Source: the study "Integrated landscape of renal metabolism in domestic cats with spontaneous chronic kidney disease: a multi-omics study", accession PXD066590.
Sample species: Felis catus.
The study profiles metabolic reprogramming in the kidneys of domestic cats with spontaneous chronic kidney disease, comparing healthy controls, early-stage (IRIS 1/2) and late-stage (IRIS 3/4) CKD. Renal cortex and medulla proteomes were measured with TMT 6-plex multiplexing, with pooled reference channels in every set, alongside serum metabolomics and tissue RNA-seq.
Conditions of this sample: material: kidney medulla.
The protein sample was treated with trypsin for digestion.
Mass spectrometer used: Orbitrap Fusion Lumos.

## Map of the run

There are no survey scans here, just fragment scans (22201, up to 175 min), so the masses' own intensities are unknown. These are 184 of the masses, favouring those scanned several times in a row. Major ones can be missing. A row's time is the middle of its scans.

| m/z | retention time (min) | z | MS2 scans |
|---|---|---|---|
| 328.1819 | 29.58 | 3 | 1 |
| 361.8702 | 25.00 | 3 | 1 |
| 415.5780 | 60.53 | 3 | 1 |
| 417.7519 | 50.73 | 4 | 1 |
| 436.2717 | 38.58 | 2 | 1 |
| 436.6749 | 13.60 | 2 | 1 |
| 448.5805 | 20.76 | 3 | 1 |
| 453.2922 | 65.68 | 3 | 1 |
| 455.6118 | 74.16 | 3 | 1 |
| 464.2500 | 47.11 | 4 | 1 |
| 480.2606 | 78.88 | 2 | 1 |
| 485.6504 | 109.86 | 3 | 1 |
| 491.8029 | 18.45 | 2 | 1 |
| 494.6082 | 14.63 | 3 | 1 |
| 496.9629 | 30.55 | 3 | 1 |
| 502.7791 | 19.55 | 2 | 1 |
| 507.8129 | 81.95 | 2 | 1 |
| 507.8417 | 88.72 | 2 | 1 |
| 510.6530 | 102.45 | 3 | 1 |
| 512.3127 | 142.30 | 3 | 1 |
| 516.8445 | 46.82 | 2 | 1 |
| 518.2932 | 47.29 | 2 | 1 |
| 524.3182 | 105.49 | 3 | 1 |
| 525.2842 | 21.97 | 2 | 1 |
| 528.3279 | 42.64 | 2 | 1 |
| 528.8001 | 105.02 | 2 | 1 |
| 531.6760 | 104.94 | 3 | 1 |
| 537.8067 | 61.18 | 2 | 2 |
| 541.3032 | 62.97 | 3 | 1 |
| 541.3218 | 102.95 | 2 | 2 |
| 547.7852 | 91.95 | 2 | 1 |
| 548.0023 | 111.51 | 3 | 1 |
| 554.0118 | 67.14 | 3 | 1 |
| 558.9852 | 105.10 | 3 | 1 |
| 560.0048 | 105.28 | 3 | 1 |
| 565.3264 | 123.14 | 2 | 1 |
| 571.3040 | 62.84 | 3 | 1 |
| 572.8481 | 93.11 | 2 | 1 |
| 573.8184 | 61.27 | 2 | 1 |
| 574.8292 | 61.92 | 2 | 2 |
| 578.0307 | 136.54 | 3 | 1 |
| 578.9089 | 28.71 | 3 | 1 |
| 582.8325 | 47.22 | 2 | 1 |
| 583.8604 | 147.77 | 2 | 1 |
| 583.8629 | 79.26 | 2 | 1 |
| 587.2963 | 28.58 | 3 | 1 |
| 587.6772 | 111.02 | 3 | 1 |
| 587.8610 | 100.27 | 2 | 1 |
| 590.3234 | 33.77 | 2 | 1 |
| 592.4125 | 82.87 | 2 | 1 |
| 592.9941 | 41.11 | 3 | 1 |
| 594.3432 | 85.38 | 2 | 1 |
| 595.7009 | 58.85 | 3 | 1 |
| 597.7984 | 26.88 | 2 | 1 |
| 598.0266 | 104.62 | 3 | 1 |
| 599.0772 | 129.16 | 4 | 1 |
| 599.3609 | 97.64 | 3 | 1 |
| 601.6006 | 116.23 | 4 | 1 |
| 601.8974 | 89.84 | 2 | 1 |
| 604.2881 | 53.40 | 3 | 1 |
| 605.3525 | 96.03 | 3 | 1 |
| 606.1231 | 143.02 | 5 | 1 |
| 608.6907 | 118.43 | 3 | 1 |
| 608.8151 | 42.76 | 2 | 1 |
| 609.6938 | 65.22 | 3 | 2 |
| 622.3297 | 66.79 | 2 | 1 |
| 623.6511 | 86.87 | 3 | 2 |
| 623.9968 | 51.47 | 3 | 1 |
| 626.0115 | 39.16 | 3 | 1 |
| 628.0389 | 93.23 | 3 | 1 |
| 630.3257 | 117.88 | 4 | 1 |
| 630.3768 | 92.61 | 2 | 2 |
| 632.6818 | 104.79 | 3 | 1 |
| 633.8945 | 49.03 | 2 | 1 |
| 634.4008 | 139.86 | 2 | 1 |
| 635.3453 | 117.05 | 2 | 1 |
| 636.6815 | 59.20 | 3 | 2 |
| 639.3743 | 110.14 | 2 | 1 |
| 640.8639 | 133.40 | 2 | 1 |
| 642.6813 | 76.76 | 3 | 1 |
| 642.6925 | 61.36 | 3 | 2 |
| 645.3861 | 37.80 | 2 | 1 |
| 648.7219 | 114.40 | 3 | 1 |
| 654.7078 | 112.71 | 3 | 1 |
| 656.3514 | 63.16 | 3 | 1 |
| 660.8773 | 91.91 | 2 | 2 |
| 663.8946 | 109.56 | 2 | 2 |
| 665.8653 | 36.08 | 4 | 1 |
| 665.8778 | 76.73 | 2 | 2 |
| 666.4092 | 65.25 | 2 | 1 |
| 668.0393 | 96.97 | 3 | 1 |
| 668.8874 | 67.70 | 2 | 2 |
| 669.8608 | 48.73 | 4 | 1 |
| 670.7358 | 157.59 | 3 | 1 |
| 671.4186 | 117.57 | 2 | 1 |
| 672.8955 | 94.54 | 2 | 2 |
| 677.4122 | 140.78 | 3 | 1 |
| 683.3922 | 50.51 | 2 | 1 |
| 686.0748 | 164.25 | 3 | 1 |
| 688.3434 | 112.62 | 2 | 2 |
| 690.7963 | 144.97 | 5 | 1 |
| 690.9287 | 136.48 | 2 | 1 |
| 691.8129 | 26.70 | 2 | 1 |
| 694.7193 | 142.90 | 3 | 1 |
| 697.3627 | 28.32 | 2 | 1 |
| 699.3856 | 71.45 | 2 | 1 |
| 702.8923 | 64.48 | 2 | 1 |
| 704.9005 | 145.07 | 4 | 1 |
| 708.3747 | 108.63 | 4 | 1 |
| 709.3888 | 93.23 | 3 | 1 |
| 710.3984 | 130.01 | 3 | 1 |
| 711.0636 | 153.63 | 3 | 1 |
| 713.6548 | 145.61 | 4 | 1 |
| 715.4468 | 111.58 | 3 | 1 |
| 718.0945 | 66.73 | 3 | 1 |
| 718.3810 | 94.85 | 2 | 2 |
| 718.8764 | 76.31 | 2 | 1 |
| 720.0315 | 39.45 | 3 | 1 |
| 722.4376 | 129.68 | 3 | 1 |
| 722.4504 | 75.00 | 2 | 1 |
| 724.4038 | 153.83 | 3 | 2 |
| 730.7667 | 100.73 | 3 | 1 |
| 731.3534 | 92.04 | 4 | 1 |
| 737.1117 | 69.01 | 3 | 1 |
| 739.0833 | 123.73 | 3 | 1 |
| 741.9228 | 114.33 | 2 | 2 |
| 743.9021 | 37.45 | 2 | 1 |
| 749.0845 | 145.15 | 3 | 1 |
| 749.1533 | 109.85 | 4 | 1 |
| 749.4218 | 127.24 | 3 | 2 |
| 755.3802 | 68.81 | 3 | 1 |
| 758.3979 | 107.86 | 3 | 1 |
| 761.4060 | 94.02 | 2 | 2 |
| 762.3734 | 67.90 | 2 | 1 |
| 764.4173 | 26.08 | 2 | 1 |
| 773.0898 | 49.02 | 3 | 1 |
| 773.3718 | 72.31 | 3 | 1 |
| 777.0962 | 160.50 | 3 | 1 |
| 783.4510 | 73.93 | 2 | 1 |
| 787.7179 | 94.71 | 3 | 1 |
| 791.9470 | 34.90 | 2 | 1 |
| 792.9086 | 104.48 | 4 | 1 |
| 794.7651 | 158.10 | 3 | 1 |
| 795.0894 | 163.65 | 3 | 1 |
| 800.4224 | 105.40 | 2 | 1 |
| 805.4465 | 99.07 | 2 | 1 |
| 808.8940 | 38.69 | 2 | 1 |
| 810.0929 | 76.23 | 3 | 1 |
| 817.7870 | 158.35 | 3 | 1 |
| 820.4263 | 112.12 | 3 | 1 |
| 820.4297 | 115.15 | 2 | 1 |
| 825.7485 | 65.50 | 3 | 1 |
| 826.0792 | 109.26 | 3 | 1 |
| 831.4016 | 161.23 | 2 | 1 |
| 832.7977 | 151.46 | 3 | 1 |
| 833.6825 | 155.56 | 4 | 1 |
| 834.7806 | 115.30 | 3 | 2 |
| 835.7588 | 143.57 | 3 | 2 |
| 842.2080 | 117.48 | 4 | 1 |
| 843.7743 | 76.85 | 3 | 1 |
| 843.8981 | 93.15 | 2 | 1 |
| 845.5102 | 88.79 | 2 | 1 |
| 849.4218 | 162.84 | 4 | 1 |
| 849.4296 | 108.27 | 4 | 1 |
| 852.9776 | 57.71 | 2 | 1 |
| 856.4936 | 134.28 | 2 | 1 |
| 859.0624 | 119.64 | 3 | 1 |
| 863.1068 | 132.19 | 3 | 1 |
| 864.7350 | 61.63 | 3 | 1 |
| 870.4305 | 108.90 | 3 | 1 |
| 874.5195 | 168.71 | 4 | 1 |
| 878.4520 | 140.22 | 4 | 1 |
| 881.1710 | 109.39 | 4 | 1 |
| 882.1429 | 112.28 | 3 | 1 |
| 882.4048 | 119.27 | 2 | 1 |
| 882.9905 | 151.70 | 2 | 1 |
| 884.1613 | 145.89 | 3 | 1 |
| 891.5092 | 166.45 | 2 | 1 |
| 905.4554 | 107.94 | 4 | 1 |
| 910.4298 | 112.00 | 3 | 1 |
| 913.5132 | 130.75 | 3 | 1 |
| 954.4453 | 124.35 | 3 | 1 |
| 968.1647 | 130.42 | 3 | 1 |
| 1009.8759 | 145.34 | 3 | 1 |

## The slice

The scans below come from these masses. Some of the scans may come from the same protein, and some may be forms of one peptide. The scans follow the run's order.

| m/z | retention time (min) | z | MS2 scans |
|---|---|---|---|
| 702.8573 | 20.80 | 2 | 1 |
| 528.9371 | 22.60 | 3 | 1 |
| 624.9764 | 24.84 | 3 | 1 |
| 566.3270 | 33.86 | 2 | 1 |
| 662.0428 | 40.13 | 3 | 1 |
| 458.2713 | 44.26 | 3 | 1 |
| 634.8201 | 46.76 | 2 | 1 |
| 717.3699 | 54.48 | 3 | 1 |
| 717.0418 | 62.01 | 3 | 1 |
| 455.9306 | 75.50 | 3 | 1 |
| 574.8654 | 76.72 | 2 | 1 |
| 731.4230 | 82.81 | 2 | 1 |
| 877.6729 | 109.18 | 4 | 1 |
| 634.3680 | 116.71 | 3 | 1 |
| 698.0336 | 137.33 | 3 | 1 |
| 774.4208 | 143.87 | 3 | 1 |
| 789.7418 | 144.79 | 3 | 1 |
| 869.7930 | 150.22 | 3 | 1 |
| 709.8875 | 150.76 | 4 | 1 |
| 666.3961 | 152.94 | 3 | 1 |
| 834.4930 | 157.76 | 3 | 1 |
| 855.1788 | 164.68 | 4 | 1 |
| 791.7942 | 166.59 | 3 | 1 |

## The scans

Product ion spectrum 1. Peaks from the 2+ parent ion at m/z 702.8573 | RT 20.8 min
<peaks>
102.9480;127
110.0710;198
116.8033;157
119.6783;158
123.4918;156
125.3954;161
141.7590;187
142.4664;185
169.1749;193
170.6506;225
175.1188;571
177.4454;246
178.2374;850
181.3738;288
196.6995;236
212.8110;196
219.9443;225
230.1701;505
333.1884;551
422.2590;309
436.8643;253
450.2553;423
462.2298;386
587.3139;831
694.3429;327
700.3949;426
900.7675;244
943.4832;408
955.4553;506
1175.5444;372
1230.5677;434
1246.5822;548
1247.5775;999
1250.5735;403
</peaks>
Possible identities:
1. (+229.16)-GYHLNEEGTR - 0.99
From: Fibulin-1 (FBLN1, A0ABI7Y0U6)
Fragment ions: 110.0710 Imm-H, 175.1188 y1, 230.1701 cleaved tag, 333.1884 y3, 422.2590 a2, 450.2553 b2, 462.2298 y4, 587.3139 b3, 694.3429 parent-17(2+), 700.3949 b4, 943.4832 b6, 955.4553 y8

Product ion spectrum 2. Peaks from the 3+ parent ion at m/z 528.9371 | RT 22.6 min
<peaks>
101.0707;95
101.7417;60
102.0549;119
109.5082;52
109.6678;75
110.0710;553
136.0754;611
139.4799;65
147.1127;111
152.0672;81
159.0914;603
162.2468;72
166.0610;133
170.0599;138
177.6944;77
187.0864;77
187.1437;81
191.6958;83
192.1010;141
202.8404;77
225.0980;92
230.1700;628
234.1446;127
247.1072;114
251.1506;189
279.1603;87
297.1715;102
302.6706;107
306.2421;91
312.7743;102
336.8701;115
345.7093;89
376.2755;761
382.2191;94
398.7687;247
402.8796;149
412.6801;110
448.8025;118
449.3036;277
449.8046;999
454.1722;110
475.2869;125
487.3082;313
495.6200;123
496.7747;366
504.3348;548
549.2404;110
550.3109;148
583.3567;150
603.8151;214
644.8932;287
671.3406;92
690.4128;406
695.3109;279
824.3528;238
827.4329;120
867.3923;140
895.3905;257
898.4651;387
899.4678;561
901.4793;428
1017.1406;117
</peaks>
Possible identities:
1. LHGSGDQEAWQK(+229.16) - 0.99
From: Cytosol aminopeptidase (LAP3, A0ABI7ZFA4)
Fragment ions: 101.0707 Imm-Q, 102.0549 Imm-E, 110.0710 Imm-H, 159.0914 Imm-W, 230.1700 cleaved tag, 251.1506 b2, 345.7093 y3(2+), 376.2755 y1, 412.6801 b8(2+), 487.3082 y2-17, 504.3348 y2, 549.2404 b6-18, 690.4128 y3, 695.3109 b7, 824.3528 b8, 867.3923 a9, 895.3905 b9

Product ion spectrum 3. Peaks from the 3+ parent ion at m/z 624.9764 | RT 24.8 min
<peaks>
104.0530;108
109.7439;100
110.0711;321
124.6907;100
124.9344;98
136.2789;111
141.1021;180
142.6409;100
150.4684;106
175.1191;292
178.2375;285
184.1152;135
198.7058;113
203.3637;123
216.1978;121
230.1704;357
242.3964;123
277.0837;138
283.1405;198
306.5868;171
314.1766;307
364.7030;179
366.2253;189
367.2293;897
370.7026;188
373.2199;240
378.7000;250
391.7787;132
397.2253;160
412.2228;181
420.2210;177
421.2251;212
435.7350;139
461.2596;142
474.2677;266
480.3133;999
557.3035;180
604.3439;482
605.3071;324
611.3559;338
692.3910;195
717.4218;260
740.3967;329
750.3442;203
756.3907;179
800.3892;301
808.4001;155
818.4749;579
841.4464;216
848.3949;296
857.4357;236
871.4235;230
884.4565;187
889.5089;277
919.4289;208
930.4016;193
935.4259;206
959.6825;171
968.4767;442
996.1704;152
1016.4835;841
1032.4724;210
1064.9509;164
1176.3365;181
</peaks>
Possible identities:
1. (+229.16)-HLM(+15.99)ETPANEMTPTR - 0.85
2. (+229.16)-HLMETPANEM(+15.99)TPTR - 0.15
Too few site-determining ions to place the modification firmly.
From: Cytosol aminopeptidase (LAP3, A0ABI7ZFA4)
Fragment ions under the best match: 104.0530 Imm-M, 110.0711 Imm-H, 175.1191 y1, 230.1704 cleaved tag, 283.1405 PAN internal, 314.1766 b3(2+), 367.2293 b1, 373.2199 y3, 378.7000 b4(2+), 420.2210 b5-18(2+), 474.2677 y4, 480.3133 b2, 605.3071 y5, 692.3910 b4-64, 756.3907 b4, 848.3949 y7, 857.4357 b5, 919.4289 y8, 1016.4835 y9

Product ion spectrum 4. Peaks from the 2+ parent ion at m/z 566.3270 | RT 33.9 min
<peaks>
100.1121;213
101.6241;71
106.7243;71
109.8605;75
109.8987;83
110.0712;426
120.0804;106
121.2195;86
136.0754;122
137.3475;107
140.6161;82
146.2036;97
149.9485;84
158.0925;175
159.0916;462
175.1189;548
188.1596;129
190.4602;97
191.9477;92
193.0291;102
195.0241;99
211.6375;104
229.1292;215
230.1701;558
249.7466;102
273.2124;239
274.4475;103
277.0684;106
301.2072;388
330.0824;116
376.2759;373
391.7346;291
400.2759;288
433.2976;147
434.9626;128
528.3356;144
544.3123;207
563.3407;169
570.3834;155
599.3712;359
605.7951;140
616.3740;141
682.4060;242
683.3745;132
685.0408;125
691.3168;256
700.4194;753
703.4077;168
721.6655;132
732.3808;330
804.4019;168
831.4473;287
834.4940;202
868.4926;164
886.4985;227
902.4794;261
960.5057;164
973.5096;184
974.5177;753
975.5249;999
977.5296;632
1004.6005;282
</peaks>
Possible identities:
1. (+229.16)-AVQATWAR - 0.99
From: superoxide dismutase (CYGB, A0ABI7YZ98)
Fragment ions: 158.0925 y1-17, 159.0916 Imm-W, 175.1189 y1, 229.1292 y2-17, 230.1701 cleaved tag, 273.2124 a1, 301.2072 b1, 400.2759 b2, 528.3356 b3, 599.3712 b4, 682.4060 b5-18, 700.4194 b5, 732.3808 y6, 831.4473 y7, 868.4926 b6-18, 886.4985 b6

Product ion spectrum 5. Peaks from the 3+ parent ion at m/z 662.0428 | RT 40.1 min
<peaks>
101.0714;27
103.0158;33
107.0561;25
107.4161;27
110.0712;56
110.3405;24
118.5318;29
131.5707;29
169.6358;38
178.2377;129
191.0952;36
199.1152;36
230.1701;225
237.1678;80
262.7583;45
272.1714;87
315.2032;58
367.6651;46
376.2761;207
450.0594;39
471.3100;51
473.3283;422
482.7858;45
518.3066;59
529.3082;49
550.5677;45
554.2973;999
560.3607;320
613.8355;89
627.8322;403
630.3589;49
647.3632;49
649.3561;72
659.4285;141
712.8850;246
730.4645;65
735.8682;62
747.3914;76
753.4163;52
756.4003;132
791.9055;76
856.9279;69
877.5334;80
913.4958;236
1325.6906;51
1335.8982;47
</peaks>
Possible identities:
1. (+229.16)-K(+229.16)STGC(+57.02)DFAVSPK(+229.16) - 0.99
From: Succinyl-CoA:3-ketoacid-coenzyme A transferase (OXCT1, A0ABI7Z1F6)
Fragment ions: 230.1701 cleaved tag, 237.1678 y2(2+), 272.1714 y3-17(2+), 376.2761 y1, 473.3283 y2, 554.2973 b6(2+), 560.3607 y3, 627.8322 b7(2+), 659.4285 y4, 712.8850 b9(2+), 730.4645 y5, 747.3914 b10-18(2+), 756.4003 b10(2+), 877.5334 y6, 1325.6906 b8

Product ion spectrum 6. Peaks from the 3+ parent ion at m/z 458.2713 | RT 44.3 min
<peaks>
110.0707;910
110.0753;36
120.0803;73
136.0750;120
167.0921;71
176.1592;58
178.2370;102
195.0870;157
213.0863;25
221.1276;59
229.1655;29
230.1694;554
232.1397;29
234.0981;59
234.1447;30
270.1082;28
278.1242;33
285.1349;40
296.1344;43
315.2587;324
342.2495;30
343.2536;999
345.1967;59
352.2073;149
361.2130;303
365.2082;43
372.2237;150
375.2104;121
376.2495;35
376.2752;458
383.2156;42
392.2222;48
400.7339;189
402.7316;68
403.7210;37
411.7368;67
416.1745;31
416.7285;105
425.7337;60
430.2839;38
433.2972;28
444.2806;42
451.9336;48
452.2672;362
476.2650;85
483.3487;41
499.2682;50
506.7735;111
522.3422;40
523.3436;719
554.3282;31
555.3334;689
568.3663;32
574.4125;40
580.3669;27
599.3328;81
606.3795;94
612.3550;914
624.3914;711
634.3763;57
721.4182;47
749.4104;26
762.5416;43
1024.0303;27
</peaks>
Possible identities:
1. (+229.16)-LPDGHTFK(+229.16) - 0.99
From: Galectin (LGALS1, A0ABI8A288)
Fragment ions: 110.0707 Imm-H, 120.0803 Imm-F, 167.0921 GH-28 internal, 195.0870 GH internal, 213.0863 PD internal, 230.1694 cleaved tag, 270.1082 PDG internal, 278.1242 GHT-18 internal, 296.1344 GHT internal, 315.2587 a1, 343.2536 b1, 372.2237 y4-18(2+), 375.2104 b5(2+), 376.2752 y1, 400.7339 y5-18(2+), 416.7285 b6-18(2+), 425.7337 b6(2+), 452.2672 parent-18(3+), 499.2682 b7(2+), 506.7735 y7-18(2+), 523.3436 y2, 555.3334 b3, 606.3795 y3-18, 612.3550 b4, 624.3914 y3, 721.4182 a5, 749.4104 b5

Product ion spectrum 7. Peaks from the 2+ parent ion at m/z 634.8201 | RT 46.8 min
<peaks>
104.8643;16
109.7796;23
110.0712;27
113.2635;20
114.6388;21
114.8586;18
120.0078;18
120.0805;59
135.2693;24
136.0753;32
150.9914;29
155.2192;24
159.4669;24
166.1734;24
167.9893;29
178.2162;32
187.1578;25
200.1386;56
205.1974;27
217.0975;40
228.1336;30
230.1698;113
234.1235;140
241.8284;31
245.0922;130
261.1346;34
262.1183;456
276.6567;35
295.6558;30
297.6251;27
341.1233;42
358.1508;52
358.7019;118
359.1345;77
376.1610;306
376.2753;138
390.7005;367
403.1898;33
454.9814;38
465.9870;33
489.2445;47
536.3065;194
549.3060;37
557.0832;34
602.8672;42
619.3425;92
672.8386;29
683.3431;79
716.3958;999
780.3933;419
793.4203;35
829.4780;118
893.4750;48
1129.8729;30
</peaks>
Possible identities:
1. NFNLPM(+15.99)C(+57.02)K(+229.16) - 0.99
From: Succinyl-CoA:3-ketoacid-coenzyme A transferase (OXCT1, A0ABI7Z1F6)
Fragment ions: 120.0805 Imm-F, 200.1386 NL-28 internal, 228.1336 NL internal, 230.1698 cleaved tag, 234.1235 a2, 245.0922 b2-17, 262.1183 b2, 358.1508 b3-18, 358.7019 y4-64(2+), 359.1345 b3-17, 376.1610 b3, 376.2753 y1, 390.7005 y4(2+), 489.2445 b4, 536.3065 y2, 619.3425 y3-64, 683.3431 y3, 716.3958 y4-64, 780.3933 y4, 829.4780 y5-64, 893.4750 y5

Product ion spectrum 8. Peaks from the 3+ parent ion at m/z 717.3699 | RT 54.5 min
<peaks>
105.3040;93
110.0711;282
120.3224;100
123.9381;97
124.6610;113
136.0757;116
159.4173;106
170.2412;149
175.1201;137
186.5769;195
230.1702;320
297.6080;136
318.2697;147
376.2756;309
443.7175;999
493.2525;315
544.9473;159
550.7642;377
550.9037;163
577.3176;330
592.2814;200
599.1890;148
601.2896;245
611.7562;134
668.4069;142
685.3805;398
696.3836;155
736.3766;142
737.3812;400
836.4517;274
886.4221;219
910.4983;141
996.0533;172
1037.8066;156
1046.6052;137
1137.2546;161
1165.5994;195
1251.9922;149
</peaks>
Possible identities:
1. (+229.16)-FEAHGDVN(+0.98)TIVC(+57.02)NSK(+229.16) - 0.99
From: Galectin (LGALS1, A0ABI8A288)
Fragment ions: 110.0711 Imm-H, 230.1702 cleaved tag, 376.2756 y1, 443.7175 b6(2+), 493.2525 b7(2+), 550.7642 b8(2+), 577.3176 b3, 592.2814 b9-18(2+), 601.2896 b9(2+), 737.3812 y4, 836.4517 y5, 886.4221 b6, 1165.5994 y8

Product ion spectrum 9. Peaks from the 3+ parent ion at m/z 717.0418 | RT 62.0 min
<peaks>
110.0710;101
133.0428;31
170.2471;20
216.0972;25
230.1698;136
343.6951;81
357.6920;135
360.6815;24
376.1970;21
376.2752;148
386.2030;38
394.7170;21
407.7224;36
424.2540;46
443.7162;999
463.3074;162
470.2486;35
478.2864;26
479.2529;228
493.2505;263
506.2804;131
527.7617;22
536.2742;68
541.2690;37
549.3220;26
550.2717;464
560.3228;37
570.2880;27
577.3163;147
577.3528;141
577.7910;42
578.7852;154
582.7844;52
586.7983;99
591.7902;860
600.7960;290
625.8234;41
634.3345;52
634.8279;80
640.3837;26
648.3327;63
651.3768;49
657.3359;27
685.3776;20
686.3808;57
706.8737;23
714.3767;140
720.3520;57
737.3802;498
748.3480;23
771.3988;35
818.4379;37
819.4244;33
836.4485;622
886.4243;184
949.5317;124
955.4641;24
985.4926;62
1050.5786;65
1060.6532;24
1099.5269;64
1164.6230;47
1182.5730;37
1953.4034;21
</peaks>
Relative to scan 8, this peptide measures about 0.98 Da lighter. Shared peaks include scan 8's b3, b6, b6(2+), b7(2+), y1, y4 and y5. Moved by the same mass, divided by the ion's charge: scan 8's b8(2+) to 550.2717, b9(2+) to 600.7960, y8 to 1164.6230.
Possible identities:
1. (+229.16)-FEAHGDVNTIVC(+57.02)NSK(+229.16) - 0.99
From: Galectin (LGALS1, A0ABI8A288)
Fragment ions: 110.0710 Imm-H, 133.0428 Imm-C(cam), 216.0972 NT internal, 230.1698 cleaved tag, 357.6920 b4(2+), 360.6815 y4-17(2+), 376.2752 y1, 386.2030 b5(2+), 443.7162 b6(2+), 463.3074 y2, 478.2864 a2, 493.2505 b7(2+), 506.2804 b2, 541.2690 b8-18(2+), 549.3220 a3, 550.2717 b8(2+), 560.3228 y3-17, 577.3163 b3, 577.3528 y3, 591.7902 b9-18(2+), 600.7960 b9(2+), 648.3327 b10-18(2+), 657.3359 b10(2+), 686.3808 a4, 706.8737 b11(2+), 714.3767 b4, 720.3520 y4-17, 737.3802 y4, 771.3988 b5, 818.4379 y5-18, 819.4244 y5-17, 836.4485 y5, 886.4243 b6, 949.5317 y6, 985.4926 b7, 1050.5786 y7, 1099.5269 b8, 1164.6230 y8, 1182.5730 b9-18

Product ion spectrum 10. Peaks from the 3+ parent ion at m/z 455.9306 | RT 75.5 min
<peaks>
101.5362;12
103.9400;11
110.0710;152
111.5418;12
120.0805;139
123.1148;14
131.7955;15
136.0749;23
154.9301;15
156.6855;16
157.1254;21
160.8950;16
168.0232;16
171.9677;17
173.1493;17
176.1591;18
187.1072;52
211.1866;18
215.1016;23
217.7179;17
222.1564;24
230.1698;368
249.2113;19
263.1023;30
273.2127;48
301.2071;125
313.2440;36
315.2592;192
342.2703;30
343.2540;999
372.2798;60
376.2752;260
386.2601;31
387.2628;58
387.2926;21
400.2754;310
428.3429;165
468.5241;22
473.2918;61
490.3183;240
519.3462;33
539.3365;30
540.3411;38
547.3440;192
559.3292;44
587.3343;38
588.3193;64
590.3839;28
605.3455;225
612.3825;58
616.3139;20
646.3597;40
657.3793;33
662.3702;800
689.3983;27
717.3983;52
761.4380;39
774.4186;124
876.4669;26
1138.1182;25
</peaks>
Possible identities:
1. (+229.16)-AVFDVDNK(+229.16) - 0.99
From: Succinyl-CoA:3-ketoacid-coenzyme A transferase (OXCT1, A0ABI7Z1F6)
Fragment ions: 120.0805 Imm-F, 187.1072 DV-28 internal, 215.1016 DV internal, 230.1698 cleaved tag, 263.1023 FD internal, 273.2127 a1, 301.2071 b1, 372.2798 a2, 376.2752 y1, 400.2754 b2, 473.2918 y2-17, 490.3183 y2, 519.3462 a3, 547.3440 b3, 587.3343 y3-18, 588.3193 y3-17, 605.3455 y3, 662.3702 b4, 761.4380 b5, 876.4669 b6

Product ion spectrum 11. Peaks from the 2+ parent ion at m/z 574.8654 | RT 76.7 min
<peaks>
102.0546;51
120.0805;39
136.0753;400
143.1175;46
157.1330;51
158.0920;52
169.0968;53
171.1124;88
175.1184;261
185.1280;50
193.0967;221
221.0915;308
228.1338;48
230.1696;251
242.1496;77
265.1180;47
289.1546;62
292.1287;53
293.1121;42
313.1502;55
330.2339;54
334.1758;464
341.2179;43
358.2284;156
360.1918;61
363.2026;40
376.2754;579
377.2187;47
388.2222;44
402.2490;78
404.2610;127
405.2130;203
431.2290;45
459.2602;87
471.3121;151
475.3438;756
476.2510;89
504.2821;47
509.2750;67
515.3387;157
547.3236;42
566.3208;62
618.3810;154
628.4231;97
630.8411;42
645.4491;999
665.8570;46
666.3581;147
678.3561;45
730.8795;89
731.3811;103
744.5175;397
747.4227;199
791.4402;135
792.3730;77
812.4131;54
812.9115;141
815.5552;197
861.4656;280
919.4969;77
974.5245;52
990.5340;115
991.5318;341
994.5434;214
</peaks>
Possible identities: unidentified
Some peaks fit a peptide that may have been co-isolated: (+229.16)-QLFENLR/2 at m/z 574.84, with 175.1184 y1, 402.2490 y3, 471.3121 b2, 618.3810 b3, 678.3561 y5, 747.4227 b4, 791.4402 y6, 861.4656 b5

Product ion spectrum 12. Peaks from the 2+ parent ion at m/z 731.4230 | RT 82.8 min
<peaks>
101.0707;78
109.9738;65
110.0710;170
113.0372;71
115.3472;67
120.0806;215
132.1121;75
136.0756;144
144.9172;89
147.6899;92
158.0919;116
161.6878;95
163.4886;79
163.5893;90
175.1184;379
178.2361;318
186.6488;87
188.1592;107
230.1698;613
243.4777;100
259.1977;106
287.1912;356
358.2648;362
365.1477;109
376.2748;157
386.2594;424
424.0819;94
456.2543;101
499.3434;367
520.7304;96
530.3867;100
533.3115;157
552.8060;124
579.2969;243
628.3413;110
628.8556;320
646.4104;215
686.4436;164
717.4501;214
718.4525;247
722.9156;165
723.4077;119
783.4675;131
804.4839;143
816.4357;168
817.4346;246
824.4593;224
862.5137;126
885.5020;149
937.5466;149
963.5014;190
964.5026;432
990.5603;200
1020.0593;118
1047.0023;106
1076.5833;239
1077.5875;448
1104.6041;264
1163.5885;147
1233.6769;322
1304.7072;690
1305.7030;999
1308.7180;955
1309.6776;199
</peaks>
Possible identities:
1. (+229.16)-GVLFASGQNLAR - 0.99
From: Cytosol aminopeptidase (LAP3, A0ABI7ZFA4)
Fragment ions: 101.0707 Imm-Q, 120.0806 Imm-F, 158.0919 y1-17, 175.1184 y1, 230.1698 cleaved tag, 259.1977 a1, 287.1912 b1, 358.2648 a2, 386.2594 b2, 456.2543 y4-17, 499.3434 b3, 646.4104 b4, 717.4501 b5, 722.9156 parent-17(2+), 804.4839 b6, 816.4357 y8, 963.5014 y9, 1076.5833 y10

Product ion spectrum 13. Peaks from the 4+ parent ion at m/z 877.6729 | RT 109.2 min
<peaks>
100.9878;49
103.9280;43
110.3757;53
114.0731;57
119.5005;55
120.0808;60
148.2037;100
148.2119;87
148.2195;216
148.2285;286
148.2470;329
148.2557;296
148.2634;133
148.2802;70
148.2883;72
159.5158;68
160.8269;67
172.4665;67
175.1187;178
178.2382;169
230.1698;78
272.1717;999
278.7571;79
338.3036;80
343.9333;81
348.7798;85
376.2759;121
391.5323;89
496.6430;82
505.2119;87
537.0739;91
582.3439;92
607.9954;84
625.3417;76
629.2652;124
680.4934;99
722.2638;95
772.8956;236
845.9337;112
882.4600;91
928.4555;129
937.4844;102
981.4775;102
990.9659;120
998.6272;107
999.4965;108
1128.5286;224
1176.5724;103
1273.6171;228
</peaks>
Possible identities:
1. AYHEQLSVAEITNAC(+57.02)FEPANQMVK(+229.16)C(+57.02)DPR - 0.90
From: Tubulin alpha chain (TUBA1B, A0ABI7ZID7)
Fragment ions: 120.0808 Imm-F, 175.1187 y1, 230.1698 cleaved tag, 272.1717 y2, 629.2652 b5, 772.8956 y11(2+), 928.4555 b8, 981.4775 b9-18, 990.9659 y14(2+), 999.4965 b9, 1128.5286 b10

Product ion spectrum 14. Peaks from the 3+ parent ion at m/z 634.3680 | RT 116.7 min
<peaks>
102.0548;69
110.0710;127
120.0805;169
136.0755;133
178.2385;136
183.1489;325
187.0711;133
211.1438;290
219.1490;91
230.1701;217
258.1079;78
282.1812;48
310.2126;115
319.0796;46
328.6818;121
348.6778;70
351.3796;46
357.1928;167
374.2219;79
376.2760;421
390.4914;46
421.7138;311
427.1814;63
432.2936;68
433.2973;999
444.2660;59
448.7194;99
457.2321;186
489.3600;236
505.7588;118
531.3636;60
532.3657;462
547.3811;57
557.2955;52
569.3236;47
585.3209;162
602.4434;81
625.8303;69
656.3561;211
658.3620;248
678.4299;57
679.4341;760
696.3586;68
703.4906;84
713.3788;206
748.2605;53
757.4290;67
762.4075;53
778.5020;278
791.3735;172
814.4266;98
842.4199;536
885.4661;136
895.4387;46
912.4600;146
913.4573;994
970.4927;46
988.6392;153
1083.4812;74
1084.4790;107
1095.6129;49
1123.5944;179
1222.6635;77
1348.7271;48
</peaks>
Possible identities:
1. (+229.16)-GSPNAGEAPLVFVGK(+229.16) - 0.99
From: Cytosol aminopeptidase (LAP3, A0ABI7ZFA4)
Fragment ions: 102.0548 Imm-E, 120.0805 Imm-F, 183.1489 PL-28 internal, 187.0711 GE internal, 211.1438 PL internal, 230.1701 cleaved tag, 258.1079 AGE internal, 282.1812 APL internal, 310.2126 PLV internal, 374.2219 b2, 376.2760 y1, 433.2973 y2, 532.3657 y3, 585.3209 b4, 656.3561 b5, 679.4341 y4, 713.3788 b6, 778.5020 y5, 814.4266 a7, 842.4199 b7, 885.4661 a8, 895.4387 b8-18, 913.4573 b8, 988.6392 y7, 1123.5944 b10, 1222.6635 b11

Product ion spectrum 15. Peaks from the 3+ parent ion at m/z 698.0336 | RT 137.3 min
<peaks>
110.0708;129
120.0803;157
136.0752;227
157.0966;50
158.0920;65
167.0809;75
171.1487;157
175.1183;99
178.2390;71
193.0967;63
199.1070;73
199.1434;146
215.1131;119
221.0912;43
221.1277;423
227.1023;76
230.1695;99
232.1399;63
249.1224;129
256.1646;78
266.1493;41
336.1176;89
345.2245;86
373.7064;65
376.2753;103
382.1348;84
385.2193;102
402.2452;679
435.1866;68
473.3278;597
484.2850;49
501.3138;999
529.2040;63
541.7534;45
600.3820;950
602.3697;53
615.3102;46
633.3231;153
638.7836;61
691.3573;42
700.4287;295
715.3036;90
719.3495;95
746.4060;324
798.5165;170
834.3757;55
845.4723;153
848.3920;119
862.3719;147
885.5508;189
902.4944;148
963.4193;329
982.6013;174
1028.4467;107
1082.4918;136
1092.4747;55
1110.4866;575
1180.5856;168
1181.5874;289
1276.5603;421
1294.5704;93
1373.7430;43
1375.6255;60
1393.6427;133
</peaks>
Possible identities:
1. TFYGLHEDFPSVVVVGLGR - 0.99
From: Cytosol aminopeptidase (LAP3, A0ABI7ZFA4)
Fragment ions: 110.0708 Imm-H, 120.0803 Imm-F, 136.0752 Imm-Y, 157.0966 VG internal, 158.0920 y1-17, 171.1487 VV-28 internal, 175.1183 y1, 193.0967 YG-28 internal, 199.1434 VV internal, 215.1131 y2-17, 221.0912 YG internal, 221.1277 a2, 232.1399 y2, 249.1224 b2, 256.1646 VVG internal, 345.2245 y3, 382.1348 HED internal, 385.2193 y4-17, 402.2452 y4, 484.2850 y5-17, 501.3138 y5, 529.2040 HEDF internal, 600.3820 y6, 638.7836 b11-18(2+), 691.3573 a6, 719.3495 b6, 798.5165 y8, 848.3920 b7, 885.5508 y9, 963.4193 b8, 982.6013 y10, 1082.4918 a9, 1092.4747 b9-18, 1110.4866 b9, 1276.5603 b11-18, 1294.5704 b11, 1373.7430 y13, 1375.6255 b12-18, 1393.6427 b12

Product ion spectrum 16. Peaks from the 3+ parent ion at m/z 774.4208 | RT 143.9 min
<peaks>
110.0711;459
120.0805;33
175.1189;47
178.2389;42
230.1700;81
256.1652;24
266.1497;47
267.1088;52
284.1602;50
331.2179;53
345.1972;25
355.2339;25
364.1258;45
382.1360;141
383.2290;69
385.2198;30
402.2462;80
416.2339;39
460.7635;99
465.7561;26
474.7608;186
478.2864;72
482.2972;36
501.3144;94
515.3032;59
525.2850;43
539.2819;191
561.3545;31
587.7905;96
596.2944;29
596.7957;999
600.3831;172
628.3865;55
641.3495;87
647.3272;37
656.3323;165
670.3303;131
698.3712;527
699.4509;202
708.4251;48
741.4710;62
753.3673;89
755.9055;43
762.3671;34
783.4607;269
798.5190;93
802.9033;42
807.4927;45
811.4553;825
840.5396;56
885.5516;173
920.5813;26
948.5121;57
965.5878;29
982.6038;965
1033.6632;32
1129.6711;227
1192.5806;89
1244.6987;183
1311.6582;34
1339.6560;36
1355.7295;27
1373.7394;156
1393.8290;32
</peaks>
Compared with scan 15, this peptide measures about 229.16 Da heavier. The peaks in common include scan 15's y1, y4, y5, y6, y8, y9, y10 and y13. Shifted by that mass: scan 15's b2 to 478.2864, b6 to 948.5121, b8 to 1192.5806, b9 to 1339.6560.
Possible identities:
1. (+229.16)-TFYGLHEDFPSVVVVGLGR - 0.99
From: Cytosol aminopeptidase (LAP3, A0ABI7ZFA4)
Fragment ions: 110.0711 Imm-H, 120.0805 Imm-F, 175.1189 y1, 230.1700 cleaved tag, 256.1652 VVG internal, 266.1497 PSV-18 internal, 267.1088 HE internal, 284.1602 PSV internal, 331.2179 b1, 355.2339 VVVG internal, 364.1258 HED-18 internal, 382.1360 HED internal, 383.2290 PSVV internal, 385.2198 y4-17, 402.2462 y4, 465.7561 b6-18(2+), 474.7608 b6(2+), 478.2864 b2, 482.2972 PSVVV internal, 501.3144 y5, 539.2819 b7(2+), 587.7905 b8-18(2+), 596.7957 b8(2+), 600.3831 y6, 641.3495 b3, 670.3303 b9(2+), 698.3712 b4, 699.4509 y7, 753.3673 b11-18(2+), 755.9055 y14(2+), 762.3671 b11(2+), 783.4607 a5, 798.5190 y8, 802.9033 b12-18(2+), 811.4553 b5, 885.5516 y9, 948.5121 b6, 982.6038 y10, 1129.6711 y11, 1192.5806 b8, 1244.6987 y12, 1311.6582 a9, 1339.6560 b9, 1355.7295 y13-18, 1373.7394 y13
Further peaks fit a co-eluting peptide: (+229.16)-DAVLLVFANK(+229.16)/2 at m/z 774.48, with 416.2339 b2, 515.3032 b3, 561.3545 y3, 628.3865 b4, 708.4251 y4, 741.4710 b5, 807.4927 y5, 840.5396 b6, 920.5813 y6, 1033.6632 y7

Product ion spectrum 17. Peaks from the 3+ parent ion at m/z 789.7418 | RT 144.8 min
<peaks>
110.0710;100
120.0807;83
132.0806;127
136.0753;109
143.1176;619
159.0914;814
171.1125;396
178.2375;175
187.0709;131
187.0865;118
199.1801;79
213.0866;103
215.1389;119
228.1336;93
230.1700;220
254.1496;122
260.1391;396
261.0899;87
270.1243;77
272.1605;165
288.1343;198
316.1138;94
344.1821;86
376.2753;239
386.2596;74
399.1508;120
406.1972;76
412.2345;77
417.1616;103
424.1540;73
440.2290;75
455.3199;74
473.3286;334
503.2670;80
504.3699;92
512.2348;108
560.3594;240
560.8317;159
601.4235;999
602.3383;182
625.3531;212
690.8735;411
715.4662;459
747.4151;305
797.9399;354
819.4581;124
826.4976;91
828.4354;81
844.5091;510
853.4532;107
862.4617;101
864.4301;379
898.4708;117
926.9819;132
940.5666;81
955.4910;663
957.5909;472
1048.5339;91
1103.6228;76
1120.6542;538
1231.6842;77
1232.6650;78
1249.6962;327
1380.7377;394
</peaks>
Possible identities:
1. (+229.16)-ASDVFDWGSSGPLC(+57.02)VSPK(+229.16) - 0.90
From: CD93 molecule (CD93, A0ABI7VVP1)
Fragment ions: 120.0807 Imm-F, 159.0914 Imm-W, 230.1700 cleaved tag, 376.2753 y1, 455.3199 y2-18, 473.3286 y2, 503.2670 b3, 560.3594 y3, 602.3383 b4, 819.4581 y5, 864.4301 b6

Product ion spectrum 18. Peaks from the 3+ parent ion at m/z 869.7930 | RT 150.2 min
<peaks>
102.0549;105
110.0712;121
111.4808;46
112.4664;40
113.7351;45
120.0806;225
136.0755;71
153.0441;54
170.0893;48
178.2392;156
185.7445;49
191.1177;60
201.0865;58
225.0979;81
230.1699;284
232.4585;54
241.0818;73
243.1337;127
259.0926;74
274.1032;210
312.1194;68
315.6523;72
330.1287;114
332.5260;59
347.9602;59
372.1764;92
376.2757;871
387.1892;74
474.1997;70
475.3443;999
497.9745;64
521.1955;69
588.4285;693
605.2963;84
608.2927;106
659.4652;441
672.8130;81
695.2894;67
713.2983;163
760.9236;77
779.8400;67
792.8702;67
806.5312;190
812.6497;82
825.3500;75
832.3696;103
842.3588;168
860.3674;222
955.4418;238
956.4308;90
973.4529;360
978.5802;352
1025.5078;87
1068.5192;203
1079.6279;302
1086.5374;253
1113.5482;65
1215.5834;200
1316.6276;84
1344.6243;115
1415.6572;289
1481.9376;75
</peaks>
Possible identities:
1. EFNGQHFILEEAITGDFALVK(+229.16) - 0.99
From: Succinyl-CoA:3-ketoacid-coenzyme A transferase (OXCT1, A0ABI7Z1F6)
Fragment ions: 102.0549 a1, 110.0712 Imm-H, 120.0806 Imm-F, 201.0865 EA internal, 230.1699 cleaved tag, 241.0818 EE-18 internal, 243.1337 LE internal, 259.0926 EE internal, 274.1032 TGD internal, 312.1194 EEA-18 internal, 330.1287 EEA internal, 372.1764 LEE internal, 376.2757 y1, 387.1892 ITGD internal, 475.3443 y2, 588.4285 y3, 608.2927 b10(2+), 659.4652 y4, 672.8130 b11(2+), 695.2894 b6-18, 713.2983 b6, 806.5312 y5, 832.3696 a7, 842.3588 b7-18, 860.3674 b7, 955.4418 b8-18, 956.4308 b8-17, 973.4529 b8, 978.5802 y7, 1068.5192 b9-18, 1079.6279 y8, 1086.5374 b9, 1215.5834 b10, 1316.6276 a11, 1344.6243 b11, 1415.6572 b12

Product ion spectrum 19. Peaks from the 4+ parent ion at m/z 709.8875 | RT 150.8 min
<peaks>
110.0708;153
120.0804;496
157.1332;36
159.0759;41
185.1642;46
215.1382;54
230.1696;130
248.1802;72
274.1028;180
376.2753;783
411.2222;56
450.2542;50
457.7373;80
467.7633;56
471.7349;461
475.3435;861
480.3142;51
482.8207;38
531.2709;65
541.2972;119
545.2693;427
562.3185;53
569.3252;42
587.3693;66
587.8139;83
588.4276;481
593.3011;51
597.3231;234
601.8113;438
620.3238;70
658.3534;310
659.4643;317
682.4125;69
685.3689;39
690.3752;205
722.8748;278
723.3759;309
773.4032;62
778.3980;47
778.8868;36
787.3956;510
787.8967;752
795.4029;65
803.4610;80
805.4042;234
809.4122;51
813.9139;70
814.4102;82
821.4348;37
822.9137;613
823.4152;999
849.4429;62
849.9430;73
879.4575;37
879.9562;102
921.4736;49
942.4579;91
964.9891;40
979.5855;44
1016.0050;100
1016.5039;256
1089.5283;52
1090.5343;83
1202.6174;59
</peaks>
Against scan 18, this peptide measures about 229.16 Da heavier. The peaks in common include scan 18's y1, y2, y3 and y4. Moved by the same mass, divided by the ion's charge: that scan's b6 to 942.4579, b7 to 1089.5283, b8 to 1202.6174, b10(2+) to 722.8748, b11(2+) to 787.3956.
Possible identities:
1. (+229.16)-EFNGQHFILEEAITGDFALVK(+229.16) - 0.99
From: Succinyl-CoA:3-ketoacid-coenzyme A transferase (OXCT1, A0ABI7Z1F6)
Fragment ions: 110.0708 Imm-H, 120.0804 Imm-F, 159.0759 TG internal, 215.1382 IT internal, 230.1696 cleaved tag, 274.1028 TGD internal, 376.2753 y1, 471.7349 b6(2+), 475.3435 y2, 545.2693 b7(2+), 588.4276 y3, 593.3011 b8-17(2+), 601.8113 b8(2+), 620.3238 b3, 658.3534 b9(2+), 659.4643 y4, 722.8748 b10(2+), 723.3759 b10(2+) 13C, 778.3980 b11-18(2+), 778.8868 b11-17(2+), 787.3956 b11(2+), 787.8967 b11(2+) 13C, 805.4042 b5, 813.9139 b12-18(2+), 814.4102 b12-18(2+) 13C, 822.9137 b12(2+), 823.4152 b12(2+) 13C, 879.4575 b13(2+), 921.4736 b14-17(2+), 942.4579 b6, 1016.0050 b16(2+), 1089.5283 b7, 1202.6174 b8

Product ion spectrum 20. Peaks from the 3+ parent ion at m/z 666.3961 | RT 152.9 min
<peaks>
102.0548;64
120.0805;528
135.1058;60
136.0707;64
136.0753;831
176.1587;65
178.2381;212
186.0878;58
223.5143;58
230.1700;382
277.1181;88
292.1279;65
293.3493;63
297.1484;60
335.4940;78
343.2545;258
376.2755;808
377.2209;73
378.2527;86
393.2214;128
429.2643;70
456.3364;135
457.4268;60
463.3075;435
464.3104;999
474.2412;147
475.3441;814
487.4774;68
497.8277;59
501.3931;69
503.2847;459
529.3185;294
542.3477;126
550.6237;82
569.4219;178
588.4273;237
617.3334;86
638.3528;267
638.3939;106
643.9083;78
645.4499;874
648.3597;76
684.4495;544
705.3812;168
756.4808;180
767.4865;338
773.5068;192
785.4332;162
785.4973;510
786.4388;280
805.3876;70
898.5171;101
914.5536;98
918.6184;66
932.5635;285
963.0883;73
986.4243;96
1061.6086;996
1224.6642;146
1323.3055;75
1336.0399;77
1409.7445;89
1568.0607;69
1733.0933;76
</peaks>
Possible identities:
1. (+229.16)-LLLDTFEYQGLVK(+229.16) - 0.99
From: CENP-V/GFA domain-containing protein (A0ABI7ZC45)
Fragment ions: 102.0548 Imm-E, 120.0805 Imm-F, 136.0753 Imm-Y, 186.0878 QG internal, 230.1700 cleaved tag, 277.1181 FE internal, 292.1279 YQ internal, 343.2545 b1, 376.2755 y1, 456.3364 b2, 475.3441 y2, 569.4219 b3, 588.4273 y3, 645.4499 y4, 648.3597 y9-18(2+), 684.4495 b4, 756.4808 y5-17, 767.4865 b5-18, 773.5068 y5, 785.4973 b5, 914.5536 b6-18, 932.5635 b6, 1061.6086 b7, 1224.6642 b8, 1409.7445 b10
Further peaks fit a co-eluting peptide: (+229.16)-QALQDLLSEYMGNAGR/3 at m/z 665.68, with 429.2643 b2, 474.2412 y5, 542.3477 b3, 785.4332 b5, 898.5171 b6

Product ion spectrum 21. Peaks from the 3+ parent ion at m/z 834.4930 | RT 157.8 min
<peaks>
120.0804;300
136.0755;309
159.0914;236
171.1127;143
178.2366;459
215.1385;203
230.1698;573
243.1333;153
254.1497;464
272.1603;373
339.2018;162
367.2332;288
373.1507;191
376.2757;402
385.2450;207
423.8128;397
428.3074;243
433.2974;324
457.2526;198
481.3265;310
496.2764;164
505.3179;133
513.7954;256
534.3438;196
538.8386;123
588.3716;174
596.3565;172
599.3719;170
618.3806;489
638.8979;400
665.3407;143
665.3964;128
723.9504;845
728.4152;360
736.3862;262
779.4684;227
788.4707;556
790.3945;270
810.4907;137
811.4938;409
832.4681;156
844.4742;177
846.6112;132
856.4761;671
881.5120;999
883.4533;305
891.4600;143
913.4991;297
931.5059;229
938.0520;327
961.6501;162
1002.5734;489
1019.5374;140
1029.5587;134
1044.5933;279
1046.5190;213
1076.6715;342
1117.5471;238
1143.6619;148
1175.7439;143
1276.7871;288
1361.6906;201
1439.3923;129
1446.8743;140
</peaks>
Possible identities:
1. GLTLIELWEGLTVDDIK(+229.16)K(+229.16) - 0.99
From: Succinyl-CoA:3-ketoacid-coenzyme A transferase (OXCT1, A0ABI7Z1F6)
Fragment ions: 159.0914 Imm-W, 171.1127 b2, 215.1385 LT internal, 230.1698 cleaved tag, 243.1333 IE internal, 254.1497 b3-18, 272.1603 b3, 367.2332 b4-18, 373.1507 WEG internal, 376.2757 y1, 385.2450 b4, 423.8128 y3(2+), 481.3265 y4(2+), 538.8386 y5(2+), 588.3716 y6(2+), 638.8979 y7(2+), 723.9504 y9(2+), 779.4684 y10-18(2+), 788.4707 y10(2+), 846.6112 y3, 881.5120 y11(2+), 938.0520 y12(2+), 961.6501 y4, 1002.5734 y13(2+), 1076.6715 y5, 1175.7439 y6, 1276.7871 y7

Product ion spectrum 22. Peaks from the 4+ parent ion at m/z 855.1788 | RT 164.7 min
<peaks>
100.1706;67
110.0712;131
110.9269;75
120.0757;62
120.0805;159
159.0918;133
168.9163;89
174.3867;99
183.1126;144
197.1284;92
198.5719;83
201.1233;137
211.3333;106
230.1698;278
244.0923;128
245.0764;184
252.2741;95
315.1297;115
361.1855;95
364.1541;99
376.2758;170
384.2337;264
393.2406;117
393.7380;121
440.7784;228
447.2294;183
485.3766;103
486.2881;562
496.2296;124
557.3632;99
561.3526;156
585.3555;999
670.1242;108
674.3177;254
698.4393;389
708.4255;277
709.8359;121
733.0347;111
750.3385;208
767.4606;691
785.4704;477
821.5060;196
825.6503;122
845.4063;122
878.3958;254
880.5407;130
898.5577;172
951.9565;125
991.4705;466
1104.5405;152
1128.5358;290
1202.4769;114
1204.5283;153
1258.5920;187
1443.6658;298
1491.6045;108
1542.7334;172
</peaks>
Possible identities:
1. (+229.16)-AGGAVLSILDEMENVFVWEHLQSSEGQSR - 0.99
From: Mannose receptor C type 2 (MRC2, A0ABI7YSA7)
Fragment ions: 110.0712 Imm-H, 120.0805 Imm-F, 159.0918 Imm-W, 183.1126 LS-18 internal, 201.1233 LS internal, 230.1698 cleaved tag, 244.0923 EN internal, 245.0764 DE internal, 315.1297 EGQ internal, 361.1855 NVF internal, 447.2294 y4, 486.2881 b4, 557.3632 a5, 585.3555 b5, 698.4393 b6, 750.3385 y7, 767.4606 b7-18, 785.4704 b7, 845.4063 y14(2+), 878.3958 y8, 880.5407 b8-18, 898.5577 b8, 951.9565 y16(2+), 991.4705 y9, 1128.5358 y10, 1443.6658 y12, 1542.7334 y13
Further peaks fit a co-eluting peptide: (+229.16)-M(+15.99)LQEDELQDAVLLLFANK(+229.16)/3 at m/z 855.47, with 376.2758 y1, 561.3526 y3, 708.4255 y4, 821.5060 y5, 1104.5405 b7

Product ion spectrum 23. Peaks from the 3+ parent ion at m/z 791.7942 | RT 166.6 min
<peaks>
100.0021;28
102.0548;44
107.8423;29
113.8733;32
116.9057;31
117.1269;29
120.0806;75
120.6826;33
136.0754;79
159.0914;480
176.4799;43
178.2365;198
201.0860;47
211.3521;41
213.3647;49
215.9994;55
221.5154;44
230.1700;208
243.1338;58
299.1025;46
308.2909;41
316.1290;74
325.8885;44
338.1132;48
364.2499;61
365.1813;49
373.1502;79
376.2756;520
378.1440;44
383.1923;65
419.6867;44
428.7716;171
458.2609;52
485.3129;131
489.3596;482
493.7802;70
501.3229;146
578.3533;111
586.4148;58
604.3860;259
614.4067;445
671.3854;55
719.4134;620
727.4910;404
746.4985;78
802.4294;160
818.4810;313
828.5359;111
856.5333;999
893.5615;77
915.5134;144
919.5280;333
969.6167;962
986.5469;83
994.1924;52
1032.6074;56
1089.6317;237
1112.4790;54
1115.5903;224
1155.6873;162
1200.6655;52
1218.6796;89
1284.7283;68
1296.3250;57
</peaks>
Possible identities:
1. (+229.16)-GLTLIELWEGLTVDDIK(+229.16) - 0.99
From: Succinyl-CoA:3-ketoacid-coenzyme A transferase (OXCT1, A0ABI7Z1F6)
Fragment ions: 102.0548 Imm-E, 159.0914 Imm-W, 230.1700 cleaved tag, 243.1338 IE internal, 316.1290 WE internal, 373.1502 WEG internal, 376.2756 y1, 489.3596 y2, 501.3229 b3, 586.4148 a4, 604.3860 y3, 614.4067 b4, 719.4134 y4, 727.4910 b5, 818.4810 y5, 828.5359 a6, 856.5333 b6, 919.5280 y6, 969.6167 b7, 1032.6074 y7, 1089.6317 y8, 1155.6873 b8, 1200.6655 y9-18, 1218.6796 y9, 1284.7283 b9

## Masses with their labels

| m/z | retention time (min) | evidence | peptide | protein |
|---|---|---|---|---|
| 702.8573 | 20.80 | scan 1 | (+229.16)-GYHLNEEGTR | FBLN1 |
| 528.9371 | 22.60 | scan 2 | LHGSGDQEAWQK(+229.16) | LAP3 |
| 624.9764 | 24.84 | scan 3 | (+229.16)-HLM(+15.99)ETPANEMTPTR (site uncertain) | LAP3 |
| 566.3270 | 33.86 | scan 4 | (+229.16)-AVQATWAR | CYGB |
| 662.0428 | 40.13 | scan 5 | (+229.16)-K(+229.16)STGC(+57.02)DFAVSPK(+229.16) | OXCT1 |
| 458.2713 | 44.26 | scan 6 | (+229.16)-LPDGHTFK(+229.16) | LGALS1 |
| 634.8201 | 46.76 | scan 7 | NFNLPM(+15.99)C(+57.02)K(+229.16) | OXCT1 |
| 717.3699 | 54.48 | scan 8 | (+229.16)-FEAHGDVN(+0.98)TIVC(+57.02)NSK(+229.16) | LGALS1 |
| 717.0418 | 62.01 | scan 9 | (+229.16)-FEAHGDVNTIVC(+57.02)NSK(+229.16) | LGALS1 |
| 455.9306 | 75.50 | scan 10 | (+229.16)-AVFDVDNK(+229.16) | OXCT1 |
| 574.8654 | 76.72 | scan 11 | no label | - |
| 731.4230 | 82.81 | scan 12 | (+229.16)-GVLFASGQNLAR | LAP3 |
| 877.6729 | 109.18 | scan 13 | AYHEQLSVAEITNAC(+57.02)FEPANQMVK(+229.16)C(+57.02)DPR | TUBA1B |
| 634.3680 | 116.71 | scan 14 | (+229.16)-GSPNAGEAPLVFVGK(+229.16) | LAP3 |
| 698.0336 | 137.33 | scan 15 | TFYGLHEDFPSVVVVGLGR | LAP3 |
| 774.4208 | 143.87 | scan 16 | (+229.16)-TFYGLHEDFPSVVVVGLGR | LAP3 |
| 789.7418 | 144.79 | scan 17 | (+229.16)-ASDVFDWGSSGPLC(+57.02)VSPK(+229.16) | CD93 |
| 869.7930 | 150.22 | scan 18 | EFNGQHFILEEAITGDFALVK(+229.16) | OXCT1 |
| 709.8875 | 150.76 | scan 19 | (+229.16)-EFNGQHFILEEAITGDFALVK(+229.16) | OXCT1 |
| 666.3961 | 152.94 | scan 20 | (+229.16)-LLLDTFEYQGLVK(+229.16) | CENP-V/GFA domain-containing protein (A0ABI7ZC45) |
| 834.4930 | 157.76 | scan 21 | GLTLIELWEGLTVDDIK(+229.16)K(+229.16) | OXCT1 |
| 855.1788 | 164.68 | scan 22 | (+229.16)-AGGAVLSILDEMENVFVWEHLQSSEGQSR | MRC2 |
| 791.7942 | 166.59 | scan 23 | (+229.16)-GLTLIELWEGLTVDDIK(+229.16) | OXCT1 |

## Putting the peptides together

- Scans 2, 3, 12, 14, 15 and 16: 5 peptides of Cytosol aminopeptidase (LAP3, A0ABI7ZFA4). These scans cover residues 85-103, 177-214 and 268-282 of its 519 residues.
- Scans 5, 7, 10, 18, 19, 21 and 23: 6 peptides of Succinyl-CoA:3-ketoacid-coenzyme A transferase (OXCT1, A0ABI7Z1F6). These scans cover residues 191-211, 229-236, 474-481 and 483-511 of its 562 residues.
- Scans 6, 8 and 9: 2 peptides of Galectin (LGALS1, A0ABI8A288). These scans cover residues 73-87 and 124-131 of its 158 residues.